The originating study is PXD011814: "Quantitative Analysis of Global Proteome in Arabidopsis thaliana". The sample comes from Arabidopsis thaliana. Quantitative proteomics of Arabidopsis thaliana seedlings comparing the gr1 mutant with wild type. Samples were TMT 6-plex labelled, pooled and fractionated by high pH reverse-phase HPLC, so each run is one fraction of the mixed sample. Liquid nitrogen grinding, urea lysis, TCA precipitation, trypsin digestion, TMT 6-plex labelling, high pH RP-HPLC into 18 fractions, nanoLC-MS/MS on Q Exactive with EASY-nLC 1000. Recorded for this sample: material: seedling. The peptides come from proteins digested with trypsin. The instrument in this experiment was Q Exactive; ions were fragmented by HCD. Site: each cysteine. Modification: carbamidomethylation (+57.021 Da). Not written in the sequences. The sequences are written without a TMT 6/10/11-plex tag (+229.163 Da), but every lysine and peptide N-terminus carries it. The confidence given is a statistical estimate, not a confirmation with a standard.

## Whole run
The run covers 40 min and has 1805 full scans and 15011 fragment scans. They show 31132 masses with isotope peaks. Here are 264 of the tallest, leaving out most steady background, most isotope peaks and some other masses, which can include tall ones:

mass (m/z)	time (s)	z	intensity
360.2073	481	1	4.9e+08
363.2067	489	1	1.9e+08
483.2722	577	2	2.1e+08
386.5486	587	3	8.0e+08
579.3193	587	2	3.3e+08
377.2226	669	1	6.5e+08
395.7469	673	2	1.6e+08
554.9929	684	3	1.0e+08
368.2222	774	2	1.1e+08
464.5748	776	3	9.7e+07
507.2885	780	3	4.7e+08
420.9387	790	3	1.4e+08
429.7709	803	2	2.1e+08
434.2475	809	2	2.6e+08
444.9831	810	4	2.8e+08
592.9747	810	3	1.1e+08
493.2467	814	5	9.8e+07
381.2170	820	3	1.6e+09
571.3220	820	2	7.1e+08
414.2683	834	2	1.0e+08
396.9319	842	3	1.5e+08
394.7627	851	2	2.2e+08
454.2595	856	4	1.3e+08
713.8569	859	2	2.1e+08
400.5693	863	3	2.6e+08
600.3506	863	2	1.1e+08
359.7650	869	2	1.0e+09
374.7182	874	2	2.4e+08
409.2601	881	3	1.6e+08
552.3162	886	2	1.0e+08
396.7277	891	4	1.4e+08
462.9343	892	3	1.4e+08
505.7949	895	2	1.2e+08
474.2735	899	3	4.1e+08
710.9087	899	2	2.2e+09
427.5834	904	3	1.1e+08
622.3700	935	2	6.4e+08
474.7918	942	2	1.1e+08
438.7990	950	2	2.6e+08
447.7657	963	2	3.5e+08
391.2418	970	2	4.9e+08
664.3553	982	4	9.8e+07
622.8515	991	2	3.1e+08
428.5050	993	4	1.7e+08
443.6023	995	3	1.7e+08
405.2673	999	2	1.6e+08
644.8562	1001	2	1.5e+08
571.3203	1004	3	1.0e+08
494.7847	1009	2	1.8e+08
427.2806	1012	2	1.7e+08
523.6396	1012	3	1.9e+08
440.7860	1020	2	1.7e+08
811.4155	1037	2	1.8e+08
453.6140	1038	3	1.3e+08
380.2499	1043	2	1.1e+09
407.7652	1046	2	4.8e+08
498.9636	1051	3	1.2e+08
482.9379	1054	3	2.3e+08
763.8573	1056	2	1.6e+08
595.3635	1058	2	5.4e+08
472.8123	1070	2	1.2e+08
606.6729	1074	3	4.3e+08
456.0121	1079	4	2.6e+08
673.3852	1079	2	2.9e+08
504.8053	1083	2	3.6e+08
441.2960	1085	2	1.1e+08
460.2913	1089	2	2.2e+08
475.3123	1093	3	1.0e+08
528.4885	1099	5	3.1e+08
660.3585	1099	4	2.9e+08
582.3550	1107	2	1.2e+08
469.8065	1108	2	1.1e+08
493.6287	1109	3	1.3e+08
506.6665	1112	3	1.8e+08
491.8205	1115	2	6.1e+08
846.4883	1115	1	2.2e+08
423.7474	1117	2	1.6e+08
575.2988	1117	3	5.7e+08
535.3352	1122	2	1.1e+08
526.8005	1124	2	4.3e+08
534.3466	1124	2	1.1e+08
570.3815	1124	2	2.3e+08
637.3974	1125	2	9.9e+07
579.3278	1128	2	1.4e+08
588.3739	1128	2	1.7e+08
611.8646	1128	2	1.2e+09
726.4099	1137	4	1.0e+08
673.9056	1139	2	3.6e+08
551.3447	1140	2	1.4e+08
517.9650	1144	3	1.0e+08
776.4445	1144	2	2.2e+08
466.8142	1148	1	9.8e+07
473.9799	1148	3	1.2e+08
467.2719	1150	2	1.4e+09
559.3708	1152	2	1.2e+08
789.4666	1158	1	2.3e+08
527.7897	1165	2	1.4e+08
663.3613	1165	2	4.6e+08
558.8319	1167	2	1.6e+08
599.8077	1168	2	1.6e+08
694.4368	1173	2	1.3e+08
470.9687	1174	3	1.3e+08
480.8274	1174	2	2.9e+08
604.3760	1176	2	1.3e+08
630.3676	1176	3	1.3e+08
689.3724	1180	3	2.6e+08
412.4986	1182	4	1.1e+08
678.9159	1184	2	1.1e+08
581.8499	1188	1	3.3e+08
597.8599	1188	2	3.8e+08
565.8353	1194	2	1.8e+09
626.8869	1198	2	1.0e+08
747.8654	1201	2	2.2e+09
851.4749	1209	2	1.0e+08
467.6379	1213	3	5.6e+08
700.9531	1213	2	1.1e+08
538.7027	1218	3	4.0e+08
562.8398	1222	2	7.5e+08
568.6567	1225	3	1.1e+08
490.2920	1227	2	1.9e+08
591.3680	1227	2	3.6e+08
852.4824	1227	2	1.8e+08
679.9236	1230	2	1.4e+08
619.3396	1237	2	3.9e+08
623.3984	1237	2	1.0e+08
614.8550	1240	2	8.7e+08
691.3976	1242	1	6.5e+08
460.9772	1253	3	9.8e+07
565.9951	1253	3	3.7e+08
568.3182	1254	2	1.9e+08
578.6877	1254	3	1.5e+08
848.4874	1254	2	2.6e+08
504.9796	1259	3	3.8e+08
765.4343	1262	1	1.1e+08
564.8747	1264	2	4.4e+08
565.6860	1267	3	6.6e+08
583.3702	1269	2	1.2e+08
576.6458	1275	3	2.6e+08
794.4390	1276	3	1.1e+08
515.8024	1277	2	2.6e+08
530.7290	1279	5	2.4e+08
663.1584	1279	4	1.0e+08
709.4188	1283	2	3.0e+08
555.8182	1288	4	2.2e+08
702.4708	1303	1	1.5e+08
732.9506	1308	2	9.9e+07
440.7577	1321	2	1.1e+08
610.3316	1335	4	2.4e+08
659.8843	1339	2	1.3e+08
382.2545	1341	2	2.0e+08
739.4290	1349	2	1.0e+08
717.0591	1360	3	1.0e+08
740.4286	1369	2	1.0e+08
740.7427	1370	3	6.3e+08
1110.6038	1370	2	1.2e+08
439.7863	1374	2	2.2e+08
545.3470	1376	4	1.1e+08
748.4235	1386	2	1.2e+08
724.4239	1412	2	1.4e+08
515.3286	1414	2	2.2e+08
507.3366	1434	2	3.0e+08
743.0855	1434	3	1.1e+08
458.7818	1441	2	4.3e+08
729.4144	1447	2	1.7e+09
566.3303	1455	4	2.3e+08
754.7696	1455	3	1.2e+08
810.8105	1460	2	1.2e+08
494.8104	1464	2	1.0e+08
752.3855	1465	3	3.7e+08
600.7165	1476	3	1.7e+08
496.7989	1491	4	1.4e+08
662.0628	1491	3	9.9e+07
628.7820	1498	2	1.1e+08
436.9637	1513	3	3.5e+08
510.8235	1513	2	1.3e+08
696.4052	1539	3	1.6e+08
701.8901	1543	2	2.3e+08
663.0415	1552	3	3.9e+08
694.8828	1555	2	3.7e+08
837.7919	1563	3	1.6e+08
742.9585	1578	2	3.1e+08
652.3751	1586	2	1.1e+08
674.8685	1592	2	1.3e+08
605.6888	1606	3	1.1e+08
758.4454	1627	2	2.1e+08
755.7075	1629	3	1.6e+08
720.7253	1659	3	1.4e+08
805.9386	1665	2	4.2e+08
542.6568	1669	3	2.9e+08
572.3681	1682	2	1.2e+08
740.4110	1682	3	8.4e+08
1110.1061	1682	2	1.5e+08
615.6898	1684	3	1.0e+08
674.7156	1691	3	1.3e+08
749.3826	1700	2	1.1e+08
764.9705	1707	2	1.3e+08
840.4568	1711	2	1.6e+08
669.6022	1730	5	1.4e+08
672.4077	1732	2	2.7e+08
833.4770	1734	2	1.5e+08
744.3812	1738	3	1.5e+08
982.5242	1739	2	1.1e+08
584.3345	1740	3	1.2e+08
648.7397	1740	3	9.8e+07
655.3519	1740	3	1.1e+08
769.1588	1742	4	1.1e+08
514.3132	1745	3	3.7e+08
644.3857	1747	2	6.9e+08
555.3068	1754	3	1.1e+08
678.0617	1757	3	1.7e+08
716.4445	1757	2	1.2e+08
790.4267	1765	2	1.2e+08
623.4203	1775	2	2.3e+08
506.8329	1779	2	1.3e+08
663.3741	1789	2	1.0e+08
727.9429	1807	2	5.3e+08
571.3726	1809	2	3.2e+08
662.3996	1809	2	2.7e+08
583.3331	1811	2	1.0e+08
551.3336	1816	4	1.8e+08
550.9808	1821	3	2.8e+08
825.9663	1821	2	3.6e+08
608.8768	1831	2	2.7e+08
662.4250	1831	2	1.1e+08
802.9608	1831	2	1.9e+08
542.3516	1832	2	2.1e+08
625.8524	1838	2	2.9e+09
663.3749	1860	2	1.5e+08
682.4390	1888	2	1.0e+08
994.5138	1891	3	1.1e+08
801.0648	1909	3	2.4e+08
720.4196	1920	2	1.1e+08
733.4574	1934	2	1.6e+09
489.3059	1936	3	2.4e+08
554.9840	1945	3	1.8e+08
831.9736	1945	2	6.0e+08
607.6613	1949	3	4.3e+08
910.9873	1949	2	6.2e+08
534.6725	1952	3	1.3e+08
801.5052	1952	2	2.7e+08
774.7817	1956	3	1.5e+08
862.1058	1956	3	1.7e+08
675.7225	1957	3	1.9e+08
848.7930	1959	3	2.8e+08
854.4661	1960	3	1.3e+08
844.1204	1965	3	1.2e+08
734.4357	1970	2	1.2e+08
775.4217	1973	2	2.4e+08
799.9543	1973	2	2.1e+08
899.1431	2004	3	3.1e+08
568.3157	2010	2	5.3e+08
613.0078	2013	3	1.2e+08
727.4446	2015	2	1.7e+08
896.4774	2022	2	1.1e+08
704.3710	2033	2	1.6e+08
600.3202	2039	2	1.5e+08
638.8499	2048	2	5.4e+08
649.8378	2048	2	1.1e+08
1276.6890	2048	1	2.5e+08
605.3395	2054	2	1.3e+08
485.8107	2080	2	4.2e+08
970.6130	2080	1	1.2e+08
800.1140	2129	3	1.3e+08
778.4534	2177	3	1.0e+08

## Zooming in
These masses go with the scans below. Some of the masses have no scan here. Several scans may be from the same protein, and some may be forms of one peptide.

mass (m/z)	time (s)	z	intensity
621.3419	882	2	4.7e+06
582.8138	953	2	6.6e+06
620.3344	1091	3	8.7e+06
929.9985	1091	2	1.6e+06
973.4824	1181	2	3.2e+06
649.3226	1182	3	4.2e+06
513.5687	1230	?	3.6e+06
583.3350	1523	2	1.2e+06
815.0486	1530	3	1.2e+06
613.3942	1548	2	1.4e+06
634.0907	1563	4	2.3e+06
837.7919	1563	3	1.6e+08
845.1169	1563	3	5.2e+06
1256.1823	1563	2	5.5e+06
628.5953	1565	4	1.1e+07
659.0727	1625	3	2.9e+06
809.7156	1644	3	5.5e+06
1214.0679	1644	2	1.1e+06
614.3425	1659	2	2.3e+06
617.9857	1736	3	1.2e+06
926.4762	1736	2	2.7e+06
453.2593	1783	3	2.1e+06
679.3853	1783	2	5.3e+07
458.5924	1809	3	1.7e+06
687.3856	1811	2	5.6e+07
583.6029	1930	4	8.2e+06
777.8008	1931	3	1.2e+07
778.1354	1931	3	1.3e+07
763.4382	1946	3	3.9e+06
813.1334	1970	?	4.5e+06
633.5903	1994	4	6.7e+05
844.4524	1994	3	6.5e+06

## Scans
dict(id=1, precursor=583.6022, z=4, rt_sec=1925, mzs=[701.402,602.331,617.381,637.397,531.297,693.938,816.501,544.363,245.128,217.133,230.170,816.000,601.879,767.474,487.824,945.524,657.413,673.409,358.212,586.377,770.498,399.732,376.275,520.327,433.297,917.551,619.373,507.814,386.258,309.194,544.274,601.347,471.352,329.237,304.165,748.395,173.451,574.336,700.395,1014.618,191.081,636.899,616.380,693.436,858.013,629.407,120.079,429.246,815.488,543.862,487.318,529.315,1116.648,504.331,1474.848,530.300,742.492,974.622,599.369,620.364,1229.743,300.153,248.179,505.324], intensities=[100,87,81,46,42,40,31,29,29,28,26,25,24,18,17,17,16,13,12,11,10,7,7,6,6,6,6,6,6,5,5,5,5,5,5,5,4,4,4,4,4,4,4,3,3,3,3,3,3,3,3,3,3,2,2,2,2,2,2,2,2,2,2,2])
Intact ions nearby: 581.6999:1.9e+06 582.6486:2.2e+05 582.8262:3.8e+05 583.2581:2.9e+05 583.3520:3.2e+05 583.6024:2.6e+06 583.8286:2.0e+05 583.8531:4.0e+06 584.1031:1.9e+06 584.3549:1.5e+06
Best candidate: VSDAVPFLADLKPSGK
Confidence: 99%
From: Dihydroxy-acid dehydratase, chloroplastic (DHAD, Q9LIR4)
Labelled peaks: immonium F = 120.079, internal PF-28 = 217.133, cleaved tag = 230.170, internal PF = 245.128, internal LAD = 300.153, y4^2+ = 309.194, b1 = 329.237, internal PFL = 358.212, y1 = 376.275, internal PFLA = 429.246, y2 = 433.297, internal LK = 471.352, y5^2+ = 487.824, y3 = 520.327, b3 = 531.297, internal PFLAD = 544.274, y6^2+ = 544.363, a4 = 574.336, internal DLK = 586.377, y4-18 = 599.369, y7^2+ = 601.879, b4 = 602.331, y4 = 617.381, y8^2+ = 637.397, internal ADLK = 657.413, a5 = 673.409, y9^2+ = 693.938, b5 = 701.402, y10^2+ = 767.474, y11^2+ = 816.000, y11^2+ M+1 = 816.501, b12^2+ = 858.013, b7 = 945.524

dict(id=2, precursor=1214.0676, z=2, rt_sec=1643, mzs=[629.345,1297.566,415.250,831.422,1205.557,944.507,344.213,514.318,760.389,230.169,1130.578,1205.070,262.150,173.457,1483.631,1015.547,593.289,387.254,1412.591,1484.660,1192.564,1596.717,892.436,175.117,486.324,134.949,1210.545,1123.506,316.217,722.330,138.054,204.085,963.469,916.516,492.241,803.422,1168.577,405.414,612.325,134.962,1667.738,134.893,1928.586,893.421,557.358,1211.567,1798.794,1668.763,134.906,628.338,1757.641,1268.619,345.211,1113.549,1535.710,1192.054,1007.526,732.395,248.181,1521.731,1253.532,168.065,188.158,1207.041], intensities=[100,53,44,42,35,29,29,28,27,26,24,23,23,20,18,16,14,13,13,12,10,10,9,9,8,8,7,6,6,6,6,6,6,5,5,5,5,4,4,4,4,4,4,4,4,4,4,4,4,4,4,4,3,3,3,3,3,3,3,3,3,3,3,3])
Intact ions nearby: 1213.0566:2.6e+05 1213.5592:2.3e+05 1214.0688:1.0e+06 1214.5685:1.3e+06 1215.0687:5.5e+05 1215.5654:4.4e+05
Best candidate: NAVDMALADSSCAGLETTESR
Confidence: 99%
From: transaldolase (At1g12230, F4IC59)
Labelled peaks: y1 = 175.117, cleaved tag = 230.169, y2 = 262.150, a1 = 316.217, b1 = 344.213, a2 = 387.254, b2 = 415.250, a3 = 486.324, y4 = 492.241, b3 = 514.318, y5 = 593.289, b4-17 = 612.325, b4 = 629.345, y6 = 722.330, a5 = 732.395, b5 = 760.389, a6 = 803.422, b6 = 831.422, y8 = 892.436, a7 = 916.516, b7 = 944.507, y9 = 963.469, b8 = 1015.547, b9-17 = 1113.549, y10 = 1123.506, b9 = 1130.578, precursor-18^2+ = 1205.070, precursor-17^2+ = 1205.557, y11 = 1210.545, y12 = 1297.566, y13 = 1412.591, y14 = 1483.631, b13 = 1535.710, y15 = 1596.717, y16 = 1667.738, y17 = 1798.794

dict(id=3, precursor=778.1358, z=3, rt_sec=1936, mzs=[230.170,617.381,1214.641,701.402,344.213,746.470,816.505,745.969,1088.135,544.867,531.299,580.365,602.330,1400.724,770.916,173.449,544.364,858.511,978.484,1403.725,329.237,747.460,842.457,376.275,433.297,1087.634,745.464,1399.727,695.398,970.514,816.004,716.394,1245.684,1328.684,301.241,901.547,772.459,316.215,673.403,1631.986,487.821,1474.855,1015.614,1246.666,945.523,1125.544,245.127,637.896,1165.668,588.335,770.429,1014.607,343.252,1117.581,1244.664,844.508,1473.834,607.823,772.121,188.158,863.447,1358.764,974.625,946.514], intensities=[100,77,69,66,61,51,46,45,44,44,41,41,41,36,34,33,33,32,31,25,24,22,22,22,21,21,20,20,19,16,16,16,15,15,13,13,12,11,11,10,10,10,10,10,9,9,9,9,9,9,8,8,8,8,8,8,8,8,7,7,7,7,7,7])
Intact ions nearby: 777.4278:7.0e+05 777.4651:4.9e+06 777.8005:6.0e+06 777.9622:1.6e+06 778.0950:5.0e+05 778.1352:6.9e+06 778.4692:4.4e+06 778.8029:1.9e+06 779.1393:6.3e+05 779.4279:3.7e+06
Best candidate: VSDAVPFLADLKPSGK isolated at M+1
Confidence: 99%
From: Dihydroxy-acid dehydratase, chloroplastic (DHAD, Q9LIR4)
Labelled peaks: cleaved tag = 230.170, a1 = 301.241, b1 = 329.237, y1 = 376.275, y2 = 433.297, y5^2+ = 487.821, b3 = 531.299, y6^2+ = 544.364, y6^2+ M+1 = 544.867, b4 = 602.330, y4 = 617.381, a5 = 673.403, b5 = 701.402, precursor-17^3+ = 772.121, precursor-17^3+ M+1 = 772.459, y11^2+ = 816.004, y11^2+ M+1 = 816.505, b7 = 945.523, y5 = 974.625, b10 = 1244.664

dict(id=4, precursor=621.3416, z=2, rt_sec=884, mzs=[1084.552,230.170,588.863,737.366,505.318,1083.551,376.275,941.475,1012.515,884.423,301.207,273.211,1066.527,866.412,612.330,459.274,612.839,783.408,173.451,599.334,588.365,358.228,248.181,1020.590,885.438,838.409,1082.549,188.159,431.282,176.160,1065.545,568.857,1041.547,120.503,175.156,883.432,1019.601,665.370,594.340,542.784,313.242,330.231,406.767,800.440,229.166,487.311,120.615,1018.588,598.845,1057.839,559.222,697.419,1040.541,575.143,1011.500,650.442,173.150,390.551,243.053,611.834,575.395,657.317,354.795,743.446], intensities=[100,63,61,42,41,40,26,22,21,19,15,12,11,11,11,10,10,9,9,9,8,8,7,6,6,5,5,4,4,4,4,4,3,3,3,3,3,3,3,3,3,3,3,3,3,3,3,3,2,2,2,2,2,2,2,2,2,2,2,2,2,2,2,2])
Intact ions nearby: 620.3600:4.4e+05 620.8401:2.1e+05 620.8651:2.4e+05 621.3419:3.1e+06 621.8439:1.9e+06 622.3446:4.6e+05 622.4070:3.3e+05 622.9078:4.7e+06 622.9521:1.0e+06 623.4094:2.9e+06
Best candidate: AGTYDEK
Confidence: 90%
From: Malate dehydrogenase 2, mitochondrial (At3g15020, Q9LKA3)
Labelled peaks: cleaved tag = 230.170, a1 = 273.211, b1 = 301.207, a2 = 330.231, b2 = 358.228, y1 = 376.275, a3 = 431.282, b3 = 459.274, y2-18 = 487.311, y2 = 505.318, b5 = 737.366, y4 = 783.408, a6 = 838.409, b6 = 866.412, y6 = 941.475

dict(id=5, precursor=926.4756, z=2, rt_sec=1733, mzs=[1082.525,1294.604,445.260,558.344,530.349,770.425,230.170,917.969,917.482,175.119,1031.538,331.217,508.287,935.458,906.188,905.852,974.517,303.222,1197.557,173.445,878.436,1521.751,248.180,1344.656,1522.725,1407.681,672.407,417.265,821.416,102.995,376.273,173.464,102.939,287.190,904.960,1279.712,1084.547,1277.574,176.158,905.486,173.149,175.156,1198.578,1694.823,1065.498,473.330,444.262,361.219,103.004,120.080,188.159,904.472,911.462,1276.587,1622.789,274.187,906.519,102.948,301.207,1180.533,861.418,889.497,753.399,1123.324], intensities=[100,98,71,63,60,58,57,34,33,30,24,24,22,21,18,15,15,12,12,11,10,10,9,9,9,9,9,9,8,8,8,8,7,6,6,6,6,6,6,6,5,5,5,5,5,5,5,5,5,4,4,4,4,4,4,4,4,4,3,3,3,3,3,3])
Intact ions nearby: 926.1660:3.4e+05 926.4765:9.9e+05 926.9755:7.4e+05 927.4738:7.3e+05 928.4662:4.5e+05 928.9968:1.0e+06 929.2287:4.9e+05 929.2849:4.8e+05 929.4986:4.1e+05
Best candidate: TNLPDFGGPSEFSVR
Confidence: 99%
From: Sorting nexin 2A (SNX2A, Q8L5Z7)
Labelled peaks: immonium F = 120.080, y1 = 175.119, cleaved tag = 230.170, y2 = 274.187, a1 = 303.222, b1 = 331.217, y3 = 361.219, a2 = 417.265, b2 = 445.260, y4 = 508.287, a3 = 530.349, b3 = 558.344, b5-17 = 753.399, b5 = 770.425, y7 = 821.416, y8 = 878.436, precursor-17^2+ = 917.969, y9 = 935.458, b7 = 974.517, b8 = 1031.538, y10-17 = 1065.498, y10 = 1082.525, y11-17 = 1180.533, y11 = 1197.557, y12-18 = 1276.587, y12-17 = 1277.574, y12 = 1294.604, b11 = 1344.656, y13 = 1407.681

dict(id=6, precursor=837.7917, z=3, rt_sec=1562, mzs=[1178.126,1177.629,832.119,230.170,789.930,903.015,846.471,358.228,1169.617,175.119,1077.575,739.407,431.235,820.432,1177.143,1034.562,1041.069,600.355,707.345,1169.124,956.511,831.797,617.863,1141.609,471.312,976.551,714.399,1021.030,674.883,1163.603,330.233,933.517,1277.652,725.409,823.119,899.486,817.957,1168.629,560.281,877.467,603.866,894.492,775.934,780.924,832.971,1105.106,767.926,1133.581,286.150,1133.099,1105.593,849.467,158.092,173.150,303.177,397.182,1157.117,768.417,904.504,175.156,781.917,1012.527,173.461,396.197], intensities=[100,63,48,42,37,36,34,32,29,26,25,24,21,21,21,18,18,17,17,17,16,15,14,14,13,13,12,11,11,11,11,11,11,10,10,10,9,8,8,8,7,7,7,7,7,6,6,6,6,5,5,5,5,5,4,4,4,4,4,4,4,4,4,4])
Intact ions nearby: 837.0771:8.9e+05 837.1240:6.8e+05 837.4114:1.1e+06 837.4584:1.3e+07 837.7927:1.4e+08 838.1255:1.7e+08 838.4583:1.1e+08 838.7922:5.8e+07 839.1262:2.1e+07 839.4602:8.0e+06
Best candidate: QLENYKNETILFEQQR
Confidence: 99%
From: ATP synthase subunit b, chloroplastic (atpF, P56759)
Labelled peaks: y1-17 = 158.092, y1 = 175.119, cleaved tag = 230.170, y2-17 = 286.150, y2 = 303.177, a1 = 330.233, b1 = 358.228, y3 = 431.235, b2 = 471.312, y4 = 560.281, b3 = 600.355, b6^2+ = 617.863, b7^2+ = 674.883, y5 = 707.345, b4 = 714.399, b8^2+ = 739.407, b9-18^2+ = 780.924, b9^2+ = 789.930, y11^2+ = 817.957, y6 = 820.432, precursor-17^3+ = 832.119, b10^2+ = 846.471, a5 = 849.467, b5 = 877.467, b11-17^2+ = 894.492, y12^2+ = 899.486, b11^2+ = 903.015, y7 = 933.517, y13^2+ = 956.511, b12^2+ = 976.551, y14-17^2+ = 1012.527, y14^2+ = 1021.030, y8 = 1034.562, b13^2+ = 1041.069, y15^2+ = 1077.575, b14^2+ = 1105.106, y9 = 1163.603, b15^2+ = 1169.124, b15^2+ M+1 = 1169.617, y10 = 1277.652

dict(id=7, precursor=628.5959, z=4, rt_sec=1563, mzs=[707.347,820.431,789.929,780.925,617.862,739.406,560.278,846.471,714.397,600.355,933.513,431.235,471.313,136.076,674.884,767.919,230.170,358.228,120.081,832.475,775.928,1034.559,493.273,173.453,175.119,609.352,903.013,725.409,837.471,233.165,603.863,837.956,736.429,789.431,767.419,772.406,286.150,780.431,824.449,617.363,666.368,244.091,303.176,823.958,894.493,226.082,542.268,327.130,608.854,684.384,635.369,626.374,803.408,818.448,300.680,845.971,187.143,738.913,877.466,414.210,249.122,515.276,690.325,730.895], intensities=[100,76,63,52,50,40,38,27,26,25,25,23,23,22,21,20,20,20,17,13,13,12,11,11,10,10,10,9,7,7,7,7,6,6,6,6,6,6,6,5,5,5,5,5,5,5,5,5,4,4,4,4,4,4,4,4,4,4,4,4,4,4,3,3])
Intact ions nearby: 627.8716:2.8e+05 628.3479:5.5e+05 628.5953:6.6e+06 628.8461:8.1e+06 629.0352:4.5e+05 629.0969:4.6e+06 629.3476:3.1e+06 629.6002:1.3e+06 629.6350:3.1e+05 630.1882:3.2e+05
Same neutral mass as scan 6, in a different charge state and at about the same time. The peaks in common include that scan's y1, y2, y3, y4, y5, y6, y7 and y8.
Best candidate: QLENYKNETILFEQQR
Confidence: 99%
From: ATP synthase subunit b, chloroplastic (atpF, P56759)
Labelled peaks: immonium F = 120.081, immonium Y = 136.076, y1 = 175.119, internal EN-18 = 226.082, cleaved tag = 230.170, internal EN = 244.091, y2-17 = 286.150, y2 = 303.176, b1 = 358.228, y3-17 = 414.210, y3 = 431.235, b2 = 471.313, y4-18 = 542.268, y4 = 560.278, b3 = 600.355, b6-18^2+ = 608.854, b6-17^2+ = 609.352, b6^2+ = 617.862, internal NYK = 635.369, b7-17^2+ = 666.368, b7^2+ = 674.884, y5-17 = 690.325, y5 = 707.347, b4 = 714.397, b8-17^2+ = 730.895, b8^2+ = 739.406, b9-18^2+ = 780.925, b9^2+ = 789.929, y6-17 = 803.408, y6 = 820.431, b10-18^2+ = 837.471, b10-17^2+ = 837.956, b10^2+ = 846.471, b5 = 877.466, b11-17^2+ = 894.493, b11^2+ = 903.013, y7 = 933.513, y8 = 1034.559

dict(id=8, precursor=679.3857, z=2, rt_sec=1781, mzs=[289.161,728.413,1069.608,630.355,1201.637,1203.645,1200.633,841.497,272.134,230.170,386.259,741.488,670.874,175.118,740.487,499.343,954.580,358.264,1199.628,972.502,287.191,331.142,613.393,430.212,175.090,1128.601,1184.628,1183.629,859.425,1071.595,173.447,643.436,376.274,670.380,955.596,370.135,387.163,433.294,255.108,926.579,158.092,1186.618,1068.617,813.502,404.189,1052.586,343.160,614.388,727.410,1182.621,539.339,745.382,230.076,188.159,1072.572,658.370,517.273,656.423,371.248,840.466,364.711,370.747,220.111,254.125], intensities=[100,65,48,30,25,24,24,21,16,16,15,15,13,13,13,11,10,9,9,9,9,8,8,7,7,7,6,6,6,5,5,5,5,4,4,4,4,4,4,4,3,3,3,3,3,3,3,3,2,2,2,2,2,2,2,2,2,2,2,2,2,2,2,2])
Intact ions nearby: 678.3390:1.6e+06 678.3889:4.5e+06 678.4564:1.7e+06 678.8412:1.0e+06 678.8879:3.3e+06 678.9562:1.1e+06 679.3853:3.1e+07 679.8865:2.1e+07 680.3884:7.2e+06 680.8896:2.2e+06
Best candidate: GVLNDLLDNR
Confidence: 99%
From: ATP synthase subunit b, chloroplastic (atpF, P56759)
Labelled peaks: y1-17 = 158.092, y1 = 175.118, internal ND = 230.076, cleaved tag = 230.170, y2-17 = 272.134, b1 = 287.191, y2 = 289.161, internal LND = 343.160, a2 = 358.264, b2 = 386.259, y3-17 = 387.163, y3 = 404.189, y7^2+ = 430.212, b3 = 499.343, y4 = 517.273, y5 = 630.355, precursor-18^2+ = 670.380, precursor-17^2+ = 670.874, b5 = 728.413, y6 = 745.382, a6 = 813.502, b6 = 841.497, y7 = 859.425, a7 = 926.579, b7 = 954.580, y8 = 972.502, b8-17 = 1052.586, b8 = 1069.608

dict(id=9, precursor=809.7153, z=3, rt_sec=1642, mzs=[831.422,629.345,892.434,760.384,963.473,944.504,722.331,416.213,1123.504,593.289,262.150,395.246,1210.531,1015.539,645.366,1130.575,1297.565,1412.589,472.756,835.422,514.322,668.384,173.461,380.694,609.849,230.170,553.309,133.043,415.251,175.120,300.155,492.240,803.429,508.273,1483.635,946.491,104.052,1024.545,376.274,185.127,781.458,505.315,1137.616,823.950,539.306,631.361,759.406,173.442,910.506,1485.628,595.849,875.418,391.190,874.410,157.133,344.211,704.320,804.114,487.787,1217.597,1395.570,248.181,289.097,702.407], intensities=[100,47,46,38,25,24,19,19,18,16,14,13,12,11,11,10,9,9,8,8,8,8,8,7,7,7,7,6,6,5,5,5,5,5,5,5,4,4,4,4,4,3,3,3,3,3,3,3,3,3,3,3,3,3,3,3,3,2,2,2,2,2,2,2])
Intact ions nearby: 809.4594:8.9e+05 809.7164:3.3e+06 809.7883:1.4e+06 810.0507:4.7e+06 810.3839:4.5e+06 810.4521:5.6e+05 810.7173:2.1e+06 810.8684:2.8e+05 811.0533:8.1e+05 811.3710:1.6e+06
Same neutral mass as scan 2, at another charge and at about the same time. Recurring here: that scan's y6, y8, y9, y10, y11, y12, y13 and y14.
Best candidate: NAVDMALADSSCAGLETTESR
Confidence: 99%
From: transaldolase (At1g12230, F4IC59)
Labelled peaks: immonium M = 104.052, immonium C(cam) = 133.043, internal AL-28 = 157.133, y1 = 175.120, internal AL = 185.127, cleaved tag = 230.170, y2 = 262.150, internal CAG = 289.097, internal LAD = 300.155, b1 = 344.211, y3 = 391.190, b2 = 415.251, y4 = 492.240, b3 = 514.322, y5 = 593.289, b4 = 629.345, y6-18 = 704.320, y6 = 722.331, b5 = 760.384, a6 = 803.429, b6 = 831.422, y7 = 835.422, y8-17 = 875.418, y8 = 892.434, b7 = 944.504, y9 = 963.473, b8 = 1015.539, y10 = 1123.504, b9 = 1130.575, y11 = 1210.531, b10 = 1217.597, y12 = 1297.565, y13-17 = 1395.570, y13 = 1412.589, y14 = 1483.635

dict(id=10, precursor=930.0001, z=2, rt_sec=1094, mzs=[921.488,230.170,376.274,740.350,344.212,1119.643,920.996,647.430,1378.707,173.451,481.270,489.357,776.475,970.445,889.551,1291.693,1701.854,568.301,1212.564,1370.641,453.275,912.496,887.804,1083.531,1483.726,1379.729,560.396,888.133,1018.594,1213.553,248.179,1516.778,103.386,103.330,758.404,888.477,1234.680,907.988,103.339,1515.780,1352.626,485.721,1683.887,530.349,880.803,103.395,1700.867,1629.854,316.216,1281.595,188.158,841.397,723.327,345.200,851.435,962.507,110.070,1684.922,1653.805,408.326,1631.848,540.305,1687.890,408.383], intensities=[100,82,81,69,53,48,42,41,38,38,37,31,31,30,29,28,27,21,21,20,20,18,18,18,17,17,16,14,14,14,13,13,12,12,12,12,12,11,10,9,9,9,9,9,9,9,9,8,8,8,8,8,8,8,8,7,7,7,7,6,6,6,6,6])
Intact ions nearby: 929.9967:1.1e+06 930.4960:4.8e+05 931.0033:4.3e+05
Best candidate: NHSGDTEIESAIK
Confidence: 99%
From: transaldolase (At1g12230, F4IC59)
Labelled peaks: immonium H = 110.070, cleaved tag = 230.170, a1 = 316.216, b1 = 344.212, y1 = 376.274, a2 = 453.275, b2 = 481.270, b7^2+ = 485.721, y2 = 489.357, a3 = 540.305, y3 = 560.396, b3 = 568.301, y4 = 647.430, b5-17 = 723.327, b5 = 740.350, y12^2+ = 758.404, y5 = 776.475, b6 = 841.397, y6 = 889.551, precursor-18^2+ = 920.996, precursor-17^2+ = 921.488, b7 = 970.445, y7 = 1018.594, b8 = 1083.531, y8 = 1119.643, b9 = 1212.564, y9 = 1234.680, b10-18 = 1281.595, y10 = 1291.693, b11-18 = 1352.626, b11 = 1370.641, y11 = 1378.707, b12 = 1483.726, y12 = 1515.780, y12 M+1 = 1516.778

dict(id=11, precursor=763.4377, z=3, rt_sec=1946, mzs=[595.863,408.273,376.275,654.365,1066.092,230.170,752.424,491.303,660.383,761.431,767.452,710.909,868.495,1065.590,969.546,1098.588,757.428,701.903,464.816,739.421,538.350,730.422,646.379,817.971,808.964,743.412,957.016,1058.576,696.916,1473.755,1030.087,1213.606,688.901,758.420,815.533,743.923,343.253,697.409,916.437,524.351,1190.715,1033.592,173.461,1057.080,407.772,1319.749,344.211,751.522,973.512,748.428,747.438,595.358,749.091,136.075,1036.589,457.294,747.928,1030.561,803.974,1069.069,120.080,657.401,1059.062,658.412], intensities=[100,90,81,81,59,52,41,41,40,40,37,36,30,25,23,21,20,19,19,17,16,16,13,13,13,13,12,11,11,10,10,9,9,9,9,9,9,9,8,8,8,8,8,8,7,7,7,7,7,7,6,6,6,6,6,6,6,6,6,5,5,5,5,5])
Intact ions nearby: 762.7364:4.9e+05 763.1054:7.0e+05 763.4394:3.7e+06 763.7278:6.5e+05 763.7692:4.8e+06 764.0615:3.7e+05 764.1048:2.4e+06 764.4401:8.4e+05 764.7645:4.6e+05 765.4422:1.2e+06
Best candidate: LKDLFDETTLYDK
Confidence: 99%
From: Light-harvesting complex-like protein 3 isotype 2, chloroplastic (LIL3.2, Q6NKS4)
Labelled peaks: immonium F = 120.080, immonium Y = 136.075, cleaved tag = 230.170, b1 = 343.253, y1 = 376.275, b3^2+ = 408.273, b4^2+ = 464.816, y2 = 491.303, b5^2+ = 538.350, b6^2+ = 595.863, y3 = 654.365, b7^2+ = 660.383, b8-18^2+ = 701.903, b8^2+ = 710.909, b9-18^2+ = 752.424, precursor-18^3+ = 757.428, b9^2+ = 761.431, y4 = 767.452, b10-18^2+ = 808.964, b3 = 815.533, b10^2+ = 817.971, y5 = 868.495, b12^2+ = 957.016, y6 = 969.546, y7 = 1098.588, b6 = 1190.715, y8 = 1213.606, b7 = 1319.749, y10 = 1473.755

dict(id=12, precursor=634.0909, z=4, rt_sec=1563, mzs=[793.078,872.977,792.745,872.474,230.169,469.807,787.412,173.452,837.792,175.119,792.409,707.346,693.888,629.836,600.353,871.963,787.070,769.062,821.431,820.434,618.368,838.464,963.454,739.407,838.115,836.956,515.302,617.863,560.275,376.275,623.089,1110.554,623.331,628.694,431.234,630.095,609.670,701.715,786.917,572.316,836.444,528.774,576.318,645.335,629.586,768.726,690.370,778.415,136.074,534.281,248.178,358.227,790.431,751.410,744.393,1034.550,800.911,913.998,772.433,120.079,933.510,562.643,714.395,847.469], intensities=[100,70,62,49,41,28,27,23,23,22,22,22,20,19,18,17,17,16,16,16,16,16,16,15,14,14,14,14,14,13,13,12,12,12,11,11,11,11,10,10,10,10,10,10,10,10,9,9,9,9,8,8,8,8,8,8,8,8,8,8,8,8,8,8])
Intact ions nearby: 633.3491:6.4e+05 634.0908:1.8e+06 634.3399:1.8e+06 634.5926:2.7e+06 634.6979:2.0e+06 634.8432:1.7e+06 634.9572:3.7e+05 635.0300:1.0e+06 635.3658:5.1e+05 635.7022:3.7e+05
Against scan 7, the neutral mass is about 21.98 Da heavier. Recurring here: scan 7's b6^2+, y1, y3, y4, y5, y6, y7 and y8. Moved by the same mass, divided by the ion's charge: scan 7's b9^2+ to 800.911, b11^2+ to 913.998.
Best candidate: QLENYKNETILFEQQR plus a sodium ion in place of a proton (+21.982 Da), site not determined
Confidence: 90%
From: ATP synthase subunit b, chloroplastic (atpF, P56759)
Labelled peaks: immonium F = 120.079, immonium Y = 136.074, y1 = 175.119, cleaved tag = 230.169, b1 = 358.227, y3 = 431.234, y4 = 560.275, b3 = 600.353, b6^2+ = 617.863, b6^2+ M+1 = 618.368, internal KNE[Cation:Na] = 623.331, precursor-18^4+ = 629.586, precursor-17^4+ = 629.836, y13^3+ = 645.335, y5 = 707.346, b4 = 714.395, b9-17^2+ = 792.409, b9^2+ = 800.911, y6 = 820.434, y6 M+1 = 821.431, b11^2+ = 913.998, y7 = 933.510, y8 = 1034.550

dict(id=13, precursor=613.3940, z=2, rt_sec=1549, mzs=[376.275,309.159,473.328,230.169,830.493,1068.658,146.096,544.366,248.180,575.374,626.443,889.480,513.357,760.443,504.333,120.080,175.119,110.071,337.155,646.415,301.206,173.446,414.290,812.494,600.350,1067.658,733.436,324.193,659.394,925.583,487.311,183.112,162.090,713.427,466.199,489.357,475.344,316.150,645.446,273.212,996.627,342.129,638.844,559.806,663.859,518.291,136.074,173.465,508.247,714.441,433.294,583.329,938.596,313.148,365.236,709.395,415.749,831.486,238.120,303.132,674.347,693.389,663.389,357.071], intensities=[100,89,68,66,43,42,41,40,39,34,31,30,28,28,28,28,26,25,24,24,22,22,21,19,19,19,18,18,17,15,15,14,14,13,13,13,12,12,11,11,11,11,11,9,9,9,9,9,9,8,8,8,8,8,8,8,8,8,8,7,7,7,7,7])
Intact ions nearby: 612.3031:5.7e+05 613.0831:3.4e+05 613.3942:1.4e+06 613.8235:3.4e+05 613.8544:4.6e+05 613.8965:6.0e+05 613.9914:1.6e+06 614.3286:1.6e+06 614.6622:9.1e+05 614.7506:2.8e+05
Best candidate: ALVLPSQIR
Confidence: 99%
From: Phosphatidylinositol 3,4,5-trisphosphate 3-phosphatase and protein-tyrosine-phosphatase PTEN2B (PTEN2B, Q8H106)
Labelled peaks: y1 = 175.119, cleaved tag = 230.169, a1 = 273.212, b1 = 301.206, b2 = 414.290, b3 = 513.357, y5-17 = 583.329, y5 = 600.350, b4 = 626.443, y6 = 713.427, y7 = 812.494, y8 = 925.583, b7 = 938.596

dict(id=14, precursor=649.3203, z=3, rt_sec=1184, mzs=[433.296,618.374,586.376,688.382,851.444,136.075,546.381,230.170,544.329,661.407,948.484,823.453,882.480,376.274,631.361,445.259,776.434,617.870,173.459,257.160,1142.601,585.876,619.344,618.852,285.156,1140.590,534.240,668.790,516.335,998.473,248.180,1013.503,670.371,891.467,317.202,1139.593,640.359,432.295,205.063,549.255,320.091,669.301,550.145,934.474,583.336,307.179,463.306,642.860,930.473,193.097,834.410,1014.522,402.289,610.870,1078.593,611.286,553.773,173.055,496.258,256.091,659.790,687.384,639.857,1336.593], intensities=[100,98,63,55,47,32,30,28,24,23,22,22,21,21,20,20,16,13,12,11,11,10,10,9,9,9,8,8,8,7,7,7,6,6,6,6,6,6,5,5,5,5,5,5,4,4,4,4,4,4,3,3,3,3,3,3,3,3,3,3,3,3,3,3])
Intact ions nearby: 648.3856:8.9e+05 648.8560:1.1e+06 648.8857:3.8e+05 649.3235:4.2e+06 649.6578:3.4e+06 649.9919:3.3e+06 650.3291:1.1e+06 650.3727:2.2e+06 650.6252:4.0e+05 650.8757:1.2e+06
Best candidate: SQVSGYM[Oxidation]GDDDLGK
Confidence: 90%
From: Malate dehydrogenase 2, mitochondrial (At3g15020, Q9LKA3)
Labelled peaks: immonium Y = 136.075, internal GD = 173.055, internal M[Oxidation]G = 205.063, cleaved tag = 230.170, b1 = 317.202, internal M[Oxidation]GD = 320.091, y1 = 376.274, y2 = 433.296, b2 = 445.259, a3 = 516.335, b3 = 544.329, y3 = 546.381, b4 = 631.361, y4 = 661.407, b5-18 = 670.371, b5 = 688.382, y5 = 776.434, a6 = 823.453, b6-17 = 834.410, b6 = 851.444, y6 = 891.467, y7-18 = 930.473, y7 = 948.484, b7 = 998.473

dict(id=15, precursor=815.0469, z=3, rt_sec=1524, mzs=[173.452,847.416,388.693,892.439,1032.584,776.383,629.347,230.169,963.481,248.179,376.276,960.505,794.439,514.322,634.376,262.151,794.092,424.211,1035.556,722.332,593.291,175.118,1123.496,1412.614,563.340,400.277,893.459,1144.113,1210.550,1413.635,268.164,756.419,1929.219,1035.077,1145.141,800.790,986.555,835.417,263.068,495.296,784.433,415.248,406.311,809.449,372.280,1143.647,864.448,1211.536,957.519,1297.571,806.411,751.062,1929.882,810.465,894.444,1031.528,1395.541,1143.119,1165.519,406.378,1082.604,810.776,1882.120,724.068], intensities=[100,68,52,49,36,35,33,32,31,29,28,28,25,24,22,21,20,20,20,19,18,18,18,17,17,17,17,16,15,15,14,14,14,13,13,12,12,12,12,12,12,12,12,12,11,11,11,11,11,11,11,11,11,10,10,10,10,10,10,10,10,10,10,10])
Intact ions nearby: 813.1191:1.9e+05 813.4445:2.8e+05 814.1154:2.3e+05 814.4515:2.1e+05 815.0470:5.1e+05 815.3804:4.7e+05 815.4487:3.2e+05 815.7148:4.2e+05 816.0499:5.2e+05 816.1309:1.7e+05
Against scan 9, the neutral mass is about 15.99 Da heavier. Shared peaks include scan 9's y6, y7, y8, y9, y10, y11, y12 and y13. Moved by the same mass: that scan's b5 to 776.383, b6 to 847.416, b7 to 960.505, b8 to 1031.528.
Best candidate: NAVDM[Oxidation]ALADSSCAGLETTESR
Confidence: 99%
From: transaldolase (At1g12230, F4IC59)
Labelled peaks: y1 = 175.118, cleaved tag = 230.169, y2 = 262.151, b2 = 415.248, b3 = 514.322, y5 = 593.291, b4 = 629.347, y6 = 722.332, b5 = 776.383, y7 = 835.417, b6 = 847.416, y8 = 892.439, b7 = 960.505, y9 = 963.481, b8 = 1031.528, y10 = 1123.496, y11 = 1210.550, y12 = 1297.571, y13 = 1412.614

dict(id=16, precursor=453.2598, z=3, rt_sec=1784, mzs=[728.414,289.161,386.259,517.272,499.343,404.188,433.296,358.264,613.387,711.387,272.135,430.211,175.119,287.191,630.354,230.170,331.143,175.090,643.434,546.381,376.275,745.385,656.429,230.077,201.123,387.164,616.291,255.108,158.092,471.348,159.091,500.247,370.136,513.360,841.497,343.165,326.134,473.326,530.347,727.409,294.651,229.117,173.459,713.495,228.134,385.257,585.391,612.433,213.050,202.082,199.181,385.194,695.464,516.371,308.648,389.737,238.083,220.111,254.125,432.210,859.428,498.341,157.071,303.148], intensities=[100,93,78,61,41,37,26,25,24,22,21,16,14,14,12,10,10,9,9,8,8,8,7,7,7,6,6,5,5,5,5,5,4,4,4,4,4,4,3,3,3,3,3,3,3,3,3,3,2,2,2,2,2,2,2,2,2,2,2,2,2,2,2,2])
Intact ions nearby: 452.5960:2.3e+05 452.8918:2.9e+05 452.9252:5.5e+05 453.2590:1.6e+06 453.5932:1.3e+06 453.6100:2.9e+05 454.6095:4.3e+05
Same neutral mass as scan 8, in a different charge state and at about the same time. The peaks in common include scan 8's b6, y1, y2, y3, y4, y5, y6 and y7.
Best candidate: GVLNDLLDNR
Confidence: 99%
From: ATP synthase subunit b, chloroplastic (atpF, P56759)
Labelled peaks: y1-17 = 158.092, y1 = 175.119, internal DL-28 = 201.123, internal ND-28 = 202.082, internal LN = 228.134, internal DL = 229.117, internal ND = 230.077, cleaved tag = 230.170, y2-17 = 272.135, b1 = 287.191, y2 = 289.161, a2 = 358.264, b2 = 386.259, y3-17 = 387.164, y3 = 404.188, a3 = 471.348, b3 = 499.343, y4-17 = 500.247, y4 = 517.272, a4 = 585.391, b4 = 613.387, y5 = 630.354, b5-17 = 711.387, b5 = 728.414, y6 = 745.385, b6 = 841.497, y7 = 859.428

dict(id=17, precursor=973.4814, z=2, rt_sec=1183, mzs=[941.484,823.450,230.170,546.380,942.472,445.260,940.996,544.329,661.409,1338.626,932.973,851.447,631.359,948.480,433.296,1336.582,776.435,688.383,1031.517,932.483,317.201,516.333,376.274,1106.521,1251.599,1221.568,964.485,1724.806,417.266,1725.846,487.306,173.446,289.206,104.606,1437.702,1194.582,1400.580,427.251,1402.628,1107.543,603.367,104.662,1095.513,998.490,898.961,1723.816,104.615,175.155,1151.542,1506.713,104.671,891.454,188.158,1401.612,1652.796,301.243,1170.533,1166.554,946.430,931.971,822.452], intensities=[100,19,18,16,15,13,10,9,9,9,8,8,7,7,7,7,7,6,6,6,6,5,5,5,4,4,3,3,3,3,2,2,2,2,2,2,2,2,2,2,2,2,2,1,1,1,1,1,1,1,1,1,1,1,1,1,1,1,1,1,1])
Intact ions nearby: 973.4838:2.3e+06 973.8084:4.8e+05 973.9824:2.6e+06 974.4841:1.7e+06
The same neutral mass as scan 14, in a different charge state and at about the same time. The peaks in common include scan 14's b7, y1, y2, y3, y4, y5, y6 and y7.
Best candidate: SQVSGYM[Oxidation]GDDDLGK
Confidence: 99%
From: Malate dehydrogenase 2, mitochondrial (At3g15020, Q9LKA3)
Labelled peaks: cleaved tag = 230.170, a1 = 289.206, b1 = 317.201, y1 = 376.274, a2 = 417.266, b2-18 = 427.251, y2 = 433.296, b2 = 445.260, a3 = 516.333, b3 = 544.329, y3 = 546.380, a4 = 603.367, b4 = 631.359, y4 = 661.409, b5 = 688.383, y5 = 776.435, a6 = 823.450, b6 = 851.447, y6 = 891.454, precursor-64^2+ = 941.484, y7 = 948.480, precursor-18^2+ = 964.485, b7 = 998.490, y8-64 = 1031.517, y8 = 1095.513, b9 = 1170.533, y9-64 = 1194.582, y10-64 = 1251.599, b11-64 = 1336.582, y11-64 = 1338.626, b11 = 1400.580, y11 = 1402.628, y12-64 = 1437.702

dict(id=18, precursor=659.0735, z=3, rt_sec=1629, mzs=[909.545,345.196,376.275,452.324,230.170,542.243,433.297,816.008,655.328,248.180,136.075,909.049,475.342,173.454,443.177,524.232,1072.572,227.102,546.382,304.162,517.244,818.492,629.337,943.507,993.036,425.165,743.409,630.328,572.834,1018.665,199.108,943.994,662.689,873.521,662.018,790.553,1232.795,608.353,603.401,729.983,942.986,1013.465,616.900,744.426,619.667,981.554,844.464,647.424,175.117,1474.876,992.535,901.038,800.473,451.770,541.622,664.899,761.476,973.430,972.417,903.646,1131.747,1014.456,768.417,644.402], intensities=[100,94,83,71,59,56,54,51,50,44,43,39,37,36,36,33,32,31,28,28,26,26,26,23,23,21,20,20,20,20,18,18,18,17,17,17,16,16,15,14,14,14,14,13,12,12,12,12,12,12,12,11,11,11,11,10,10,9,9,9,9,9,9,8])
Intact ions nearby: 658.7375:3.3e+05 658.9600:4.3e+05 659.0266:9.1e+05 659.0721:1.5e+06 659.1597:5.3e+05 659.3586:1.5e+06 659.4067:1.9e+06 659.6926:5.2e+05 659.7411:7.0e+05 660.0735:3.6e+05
Best candidate: N[Deamidated]GDIITIDIGKK
Confidence: 98%
From: Dihydroxy-acid dehydratase, chloroplastic (DHAD, Q9LIR4)
Labelled peaks: cleaved tag = 230.170, b1 = 345.196, y1 = 376.275, y4^2+ = 452.324, b3 = 517.244, y7^2+ = 616.900, b4 = 630.328, y9^2+ = 729.983, b5 = 743.409, y3 = 790.553, b11^2+ = 800.473, y11^2+ = 816.008, b6 = 844.464, y5 = 1018.665, b8 = 1072.572, y6 = 1131.747, y7 = 1232.795

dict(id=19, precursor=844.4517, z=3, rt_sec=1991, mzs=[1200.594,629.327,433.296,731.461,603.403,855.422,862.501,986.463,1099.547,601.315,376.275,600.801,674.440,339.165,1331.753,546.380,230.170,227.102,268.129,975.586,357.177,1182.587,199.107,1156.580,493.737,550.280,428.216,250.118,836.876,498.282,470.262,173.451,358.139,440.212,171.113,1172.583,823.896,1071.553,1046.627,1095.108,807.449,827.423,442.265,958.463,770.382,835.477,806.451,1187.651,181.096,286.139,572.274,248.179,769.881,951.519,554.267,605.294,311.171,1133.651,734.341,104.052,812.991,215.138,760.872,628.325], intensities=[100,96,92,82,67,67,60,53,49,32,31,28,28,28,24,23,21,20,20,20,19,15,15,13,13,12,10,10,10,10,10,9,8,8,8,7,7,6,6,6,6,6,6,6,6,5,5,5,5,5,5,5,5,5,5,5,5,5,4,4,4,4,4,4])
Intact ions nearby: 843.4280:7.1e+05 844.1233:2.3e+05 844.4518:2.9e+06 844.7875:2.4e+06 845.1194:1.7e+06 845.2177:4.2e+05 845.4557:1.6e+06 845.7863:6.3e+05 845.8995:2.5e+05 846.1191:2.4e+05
Best candidate: GGPGMPEMLTPTSAIMGAGLGK
Confidence: 99%
From: Dihydroxy-acid dehydratase, chloroplastic (DHAD, Q9LIR4)
Labelled peaks: immonium M = 104.052, internal GL = 171.113, internal TP-18 = 181.096, internal TP = 199.107, internal LT = 215.138, internal PE = 227.102, cleaved tag = 230.170, internal PTS-18 = 268.129, internal PTS = 286.139, internal PTSA = 357.177, y1 = 376.275, y2 = 433.296, internal PTSAI = 470.262, b4 = 498.282, y3 = 546.380, internal PEMLT = 572.274, y4 = 603.403, b5 = 629.327, y5 = 674.440, y6 = 731.461, a7 = 827.423, b7 = 855.422, y7 = 862.501, a8 = 958.463, y8 = 975.586, b8 = 986.463, y9 = 1046.627, a9 = 1071.553, b9 = 1099.547, y10 = 1133.651, b10-18 = 1182.587, b10 = 1200.594, y12 = 1331.753

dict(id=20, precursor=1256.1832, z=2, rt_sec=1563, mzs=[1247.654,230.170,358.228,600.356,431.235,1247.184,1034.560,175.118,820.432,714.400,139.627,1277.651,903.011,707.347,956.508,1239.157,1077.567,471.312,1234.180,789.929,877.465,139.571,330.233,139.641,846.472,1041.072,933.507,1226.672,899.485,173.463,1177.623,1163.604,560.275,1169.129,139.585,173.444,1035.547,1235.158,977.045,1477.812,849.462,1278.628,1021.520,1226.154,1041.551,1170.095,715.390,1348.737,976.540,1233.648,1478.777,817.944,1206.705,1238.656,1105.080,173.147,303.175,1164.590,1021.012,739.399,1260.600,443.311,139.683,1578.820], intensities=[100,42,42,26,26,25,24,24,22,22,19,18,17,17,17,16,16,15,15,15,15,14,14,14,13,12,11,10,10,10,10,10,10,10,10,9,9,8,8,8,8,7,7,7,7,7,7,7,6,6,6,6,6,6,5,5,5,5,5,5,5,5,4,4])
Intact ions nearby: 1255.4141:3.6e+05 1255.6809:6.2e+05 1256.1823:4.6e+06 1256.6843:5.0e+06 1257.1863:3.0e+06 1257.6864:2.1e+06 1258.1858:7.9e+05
The same neutral mass as scan 6, in a different charge state and at about the same time. The peaks in common include that scan's y8, y9, y10, y11^2+, y12^2+, y13^2+, y14^2+ and y15^2+.
Best candidate: QLENYKNETILFEQQR
Confidence: 99%
From: ATP synthase subunit b, chloroplastic (atpF, P56759)
Labelled peaks: y1 = 175.118, cleaved tag = 230.170, y2 = 303.175, a1 = 330.233, b1 = 358.228, y3 = 431.235, a2 = 443.311, b2 = 471.312, y4 = 560.275, b3 = 600.356, y5 = 707.347, b4 = 714.400, b8^2+ = 739.399, b9^2+ = 789.929, y11^2+ = 817.944, y6 = 820.432, b10^2+ = 846.472, a5 = 849.462, b5 = 877.465, y12^2+ = 899.485, b11^2+ = 903.011, y7 = 933.507, y13^2+ = 956.508, b12^2+ = 976.540, b12^2+ M+1 = 977.045, y14^2+ = 1021.012, y14^2+ M+1 = 1021.520, y8 = 1034.560, b13^2+ = 1041.072, y15^2+ = 1077.567, b14^2+ = 1105.080, y9 = 1163.604, b15^2+ = 1169.129, precursor-18^2+ = 1247.184, precursor-17^2+ = 1247.654, y10-17 = 1260.600, y10 = 1277.651, b7 = 1348.737, b8 = 1477.812

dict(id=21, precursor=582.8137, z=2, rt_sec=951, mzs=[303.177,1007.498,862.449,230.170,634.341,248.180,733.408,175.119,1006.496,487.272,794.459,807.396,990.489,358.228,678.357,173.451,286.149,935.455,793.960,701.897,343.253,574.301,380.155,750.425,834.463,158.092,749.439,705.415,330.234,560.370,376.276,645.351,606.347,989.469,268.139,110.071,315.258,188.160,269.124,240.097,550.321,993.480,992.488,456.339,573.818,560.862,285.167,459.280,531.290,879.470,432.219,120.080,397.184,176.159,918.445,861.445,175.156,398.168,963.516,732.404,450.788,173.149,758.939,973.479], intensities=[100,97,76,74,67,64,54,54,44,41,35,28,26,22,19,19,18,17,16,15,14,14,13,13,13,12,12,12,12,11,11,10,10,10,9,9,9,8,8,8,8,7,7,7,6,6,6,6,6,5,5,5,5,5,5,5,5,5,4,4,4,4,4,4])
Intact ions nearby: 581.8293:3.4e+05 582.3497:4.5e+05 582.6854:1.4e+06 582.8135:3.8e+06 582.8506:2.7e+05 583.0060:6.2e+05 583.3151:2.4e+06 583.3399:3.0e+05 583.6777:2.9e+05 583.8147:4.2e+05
Best candidate: QEFVEQR
Confidence: 99%
From: Sorting nexin 2A (SNX2A, Q8L5Z7) (or a close relative)
Labelled peaks: immonium F = 120.080, y1-17 = 158.092, y1 = 175.119, cleaved tag = 230.170, y2-18 = 285.167, y2-17 = 286.149, y2 = 303.177, a1 = 330.234, b1 = 358.228, y3 = 432.219, a2 = 459.280, b2 = 487.272, y4 = 531.290, precursor-17^2+ = 574.301, a3 = 606.347, b3 = 634.341, y5 = 678.357, a4 = 705.415, b4 = 733.408, y6 = 807.396, b5 = 862.449, b6-17 = 973.479

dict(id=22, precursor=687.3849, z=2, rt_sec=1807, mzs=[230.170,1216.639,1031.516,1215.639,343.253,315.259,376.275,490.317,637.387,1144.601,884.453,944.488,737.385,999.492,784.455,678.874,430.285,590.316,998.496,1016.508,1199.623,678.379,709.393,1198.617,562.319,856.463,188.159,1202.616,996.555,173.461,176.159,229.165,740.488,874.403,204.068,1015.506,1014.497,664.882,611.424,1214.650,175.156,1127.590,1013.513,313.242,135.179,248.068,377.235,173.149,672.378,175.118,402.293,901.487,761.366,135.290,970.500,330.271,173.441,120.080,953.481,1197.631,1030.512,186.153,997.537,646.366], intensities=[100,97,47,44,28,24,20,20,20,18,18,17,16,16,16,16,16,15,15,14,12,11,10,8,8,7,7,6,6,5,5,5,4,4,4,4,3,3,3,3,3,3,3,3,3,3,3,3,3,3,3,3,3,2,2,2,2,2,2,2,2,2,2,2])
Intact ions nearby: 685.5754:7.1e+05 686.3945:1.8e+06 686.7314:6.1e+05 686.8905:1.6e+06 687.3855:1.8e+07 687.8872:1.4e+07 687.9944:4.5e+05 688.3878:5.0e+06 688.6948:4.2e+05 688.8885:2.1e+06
Best candidate: LSCFFNK
Confidence: 99%
From: transaldolase (At1g12230, F4IC59)
Labelled peaks: immonium F = 120.080, cleaved tag = 230.170, internal SC = 248.068, a1 = 315.259, b1 = 343.253, y1 = 376.275, a2 = 402.293, b2 = 430.285, y2 = 490.317, a3 = 562.319, b3 = 590.316, y3 = 637.387, precursor-18^2+ = 678.379, precursor-17^2+ = 678.874, a4 = 709.393, b4 = 737.385, y4 = 784.455, a5 = 856.463, b5 = 884.453, y5 = 944.488, a6 = 970.500, b6 = 998.496, b6 M+1 = 999.492, y6-18 = 1013.513, y6-17 = 1014.497, y6-17 M+1 = 1015.506, y6 = 1031.516

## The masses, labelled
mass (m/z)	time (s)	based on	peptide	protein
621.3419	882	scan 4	AGTYDEK	At3g15020
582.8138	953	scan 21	QEFVEQR	SNX2A (or a close relative)
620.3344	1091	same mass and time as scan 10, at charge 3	NHSGDTEIESAIK	transaldolase (F4IC59)
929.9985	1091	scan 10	NHSGDTEIESAIK	transaldolase (F4IC59)
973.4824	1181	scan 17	SQVSGYM[Oxidation]GDDDLGK	At3g15020
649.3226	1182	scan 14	SQVSGYM[Oxidation]GDDDLGK	At3g15020
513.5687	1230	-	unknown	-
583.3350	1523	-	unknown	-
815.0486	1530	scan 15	NAVDM[Oxidation]ALADSSCAGLETTESR	transaldolase (F4IC59)
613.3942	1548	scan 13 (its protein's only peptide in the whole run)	ALVLPSQIR	PTEN2B (rests on one peptide)
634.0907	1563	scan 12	QLENYKNETILFEQQR with a sodium ion in place of a proton (+21.982 Da); the site is not settled	atpF
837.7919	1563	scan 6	QLENYKNETILFEQQR	atpF
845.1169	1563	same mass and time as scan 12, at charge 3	QLENYKNETILFEQQR with a sodium ion in place of a proton (+21.982 Da) (unlocalised)	atpF
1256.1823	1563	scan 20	QLENYKNETILFEQQR	atpF
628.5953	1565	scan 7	QLENYKNETILFEQQR	atpF
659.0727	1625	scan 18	N[Deamidated]GDIITIDIGKK	DHAD
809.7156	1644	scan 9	NAVDMALADSSCAGLETTESR	transaldolase (F4IC59)
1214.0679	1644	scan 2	NAVDMALADSSCAGLETTESR	transaldolase (F4IC59)
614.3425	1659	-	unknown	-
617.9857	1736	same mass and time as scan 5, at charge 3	TNLPDFGGPSEFSVR	SNX2A
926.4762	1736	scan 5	TNLPDFGGPSEFSVR	SNX2A
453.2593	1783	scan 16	GVLNDLLDNR	atpF
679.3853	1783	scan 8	GVLNDLLDNR	atpF
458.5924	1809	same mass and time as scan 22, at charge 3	LSCFFNK	transaldolase (F4IC59)
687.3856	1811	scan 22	LSCFFNK	transaldolase (F4IC59)
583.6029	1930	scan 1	VSDAVPFLADLKPSGK	DHAD
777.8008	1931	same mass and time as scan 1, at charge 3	VSDAVPFLADLKPSGK	DHAD
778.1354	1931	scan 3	VSDAVPFLADLKPSGK isolated at M+1	DHAD
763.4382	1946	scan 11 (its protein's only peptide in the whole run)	LKDLFDETTLYDK	LIL3.2 (rests on one peptide)
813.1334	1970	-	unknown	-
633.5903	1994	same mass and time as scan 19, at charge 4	GGPGMPEMLTPTSAIMGAGLGK	DHAD
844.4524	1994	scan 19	GGPGMPEMLTPTSAIMGAGLGK	DHAD

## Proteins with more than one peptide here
- Scans 1, 3, 18 and 19: 3 peptides of Dihydroxy-acid dehydratase, chloroplastic (DHAD, Q9LIR4). These scans cover residues 347-362, 491-512 and 549-560 of its 608 residues.
- Scans 2, 9, 10, 15 and 22: 3 peptides of transaldolase (At1g12230, F4IC59). These scans cover residues 140-167 and 279-291 of its 427 residues.
- Scans 4, 14 and 17: 2 peptides of Malate dehydrogenase 2, mitochondrial (At3g15020, Q9LKA3). These scans cover residues 80-93 and 163-169 of its 341 residues.
- Scans 5 and 21: 2 peptides of Sorting nexin 2A (SNX2A, Q8L5Z7). These scans cover residues 185-199 and 238-244 of its 587 residues. 1 of the peptides could also come from a close relative.
- Scans 6, 7, 8, 12, 16 and 20: 2 peptides of ATP synthase subunit b, chloroplastic (atpF, P56759). These scans cover residues 47-56 and 120-135 of its 184 residues.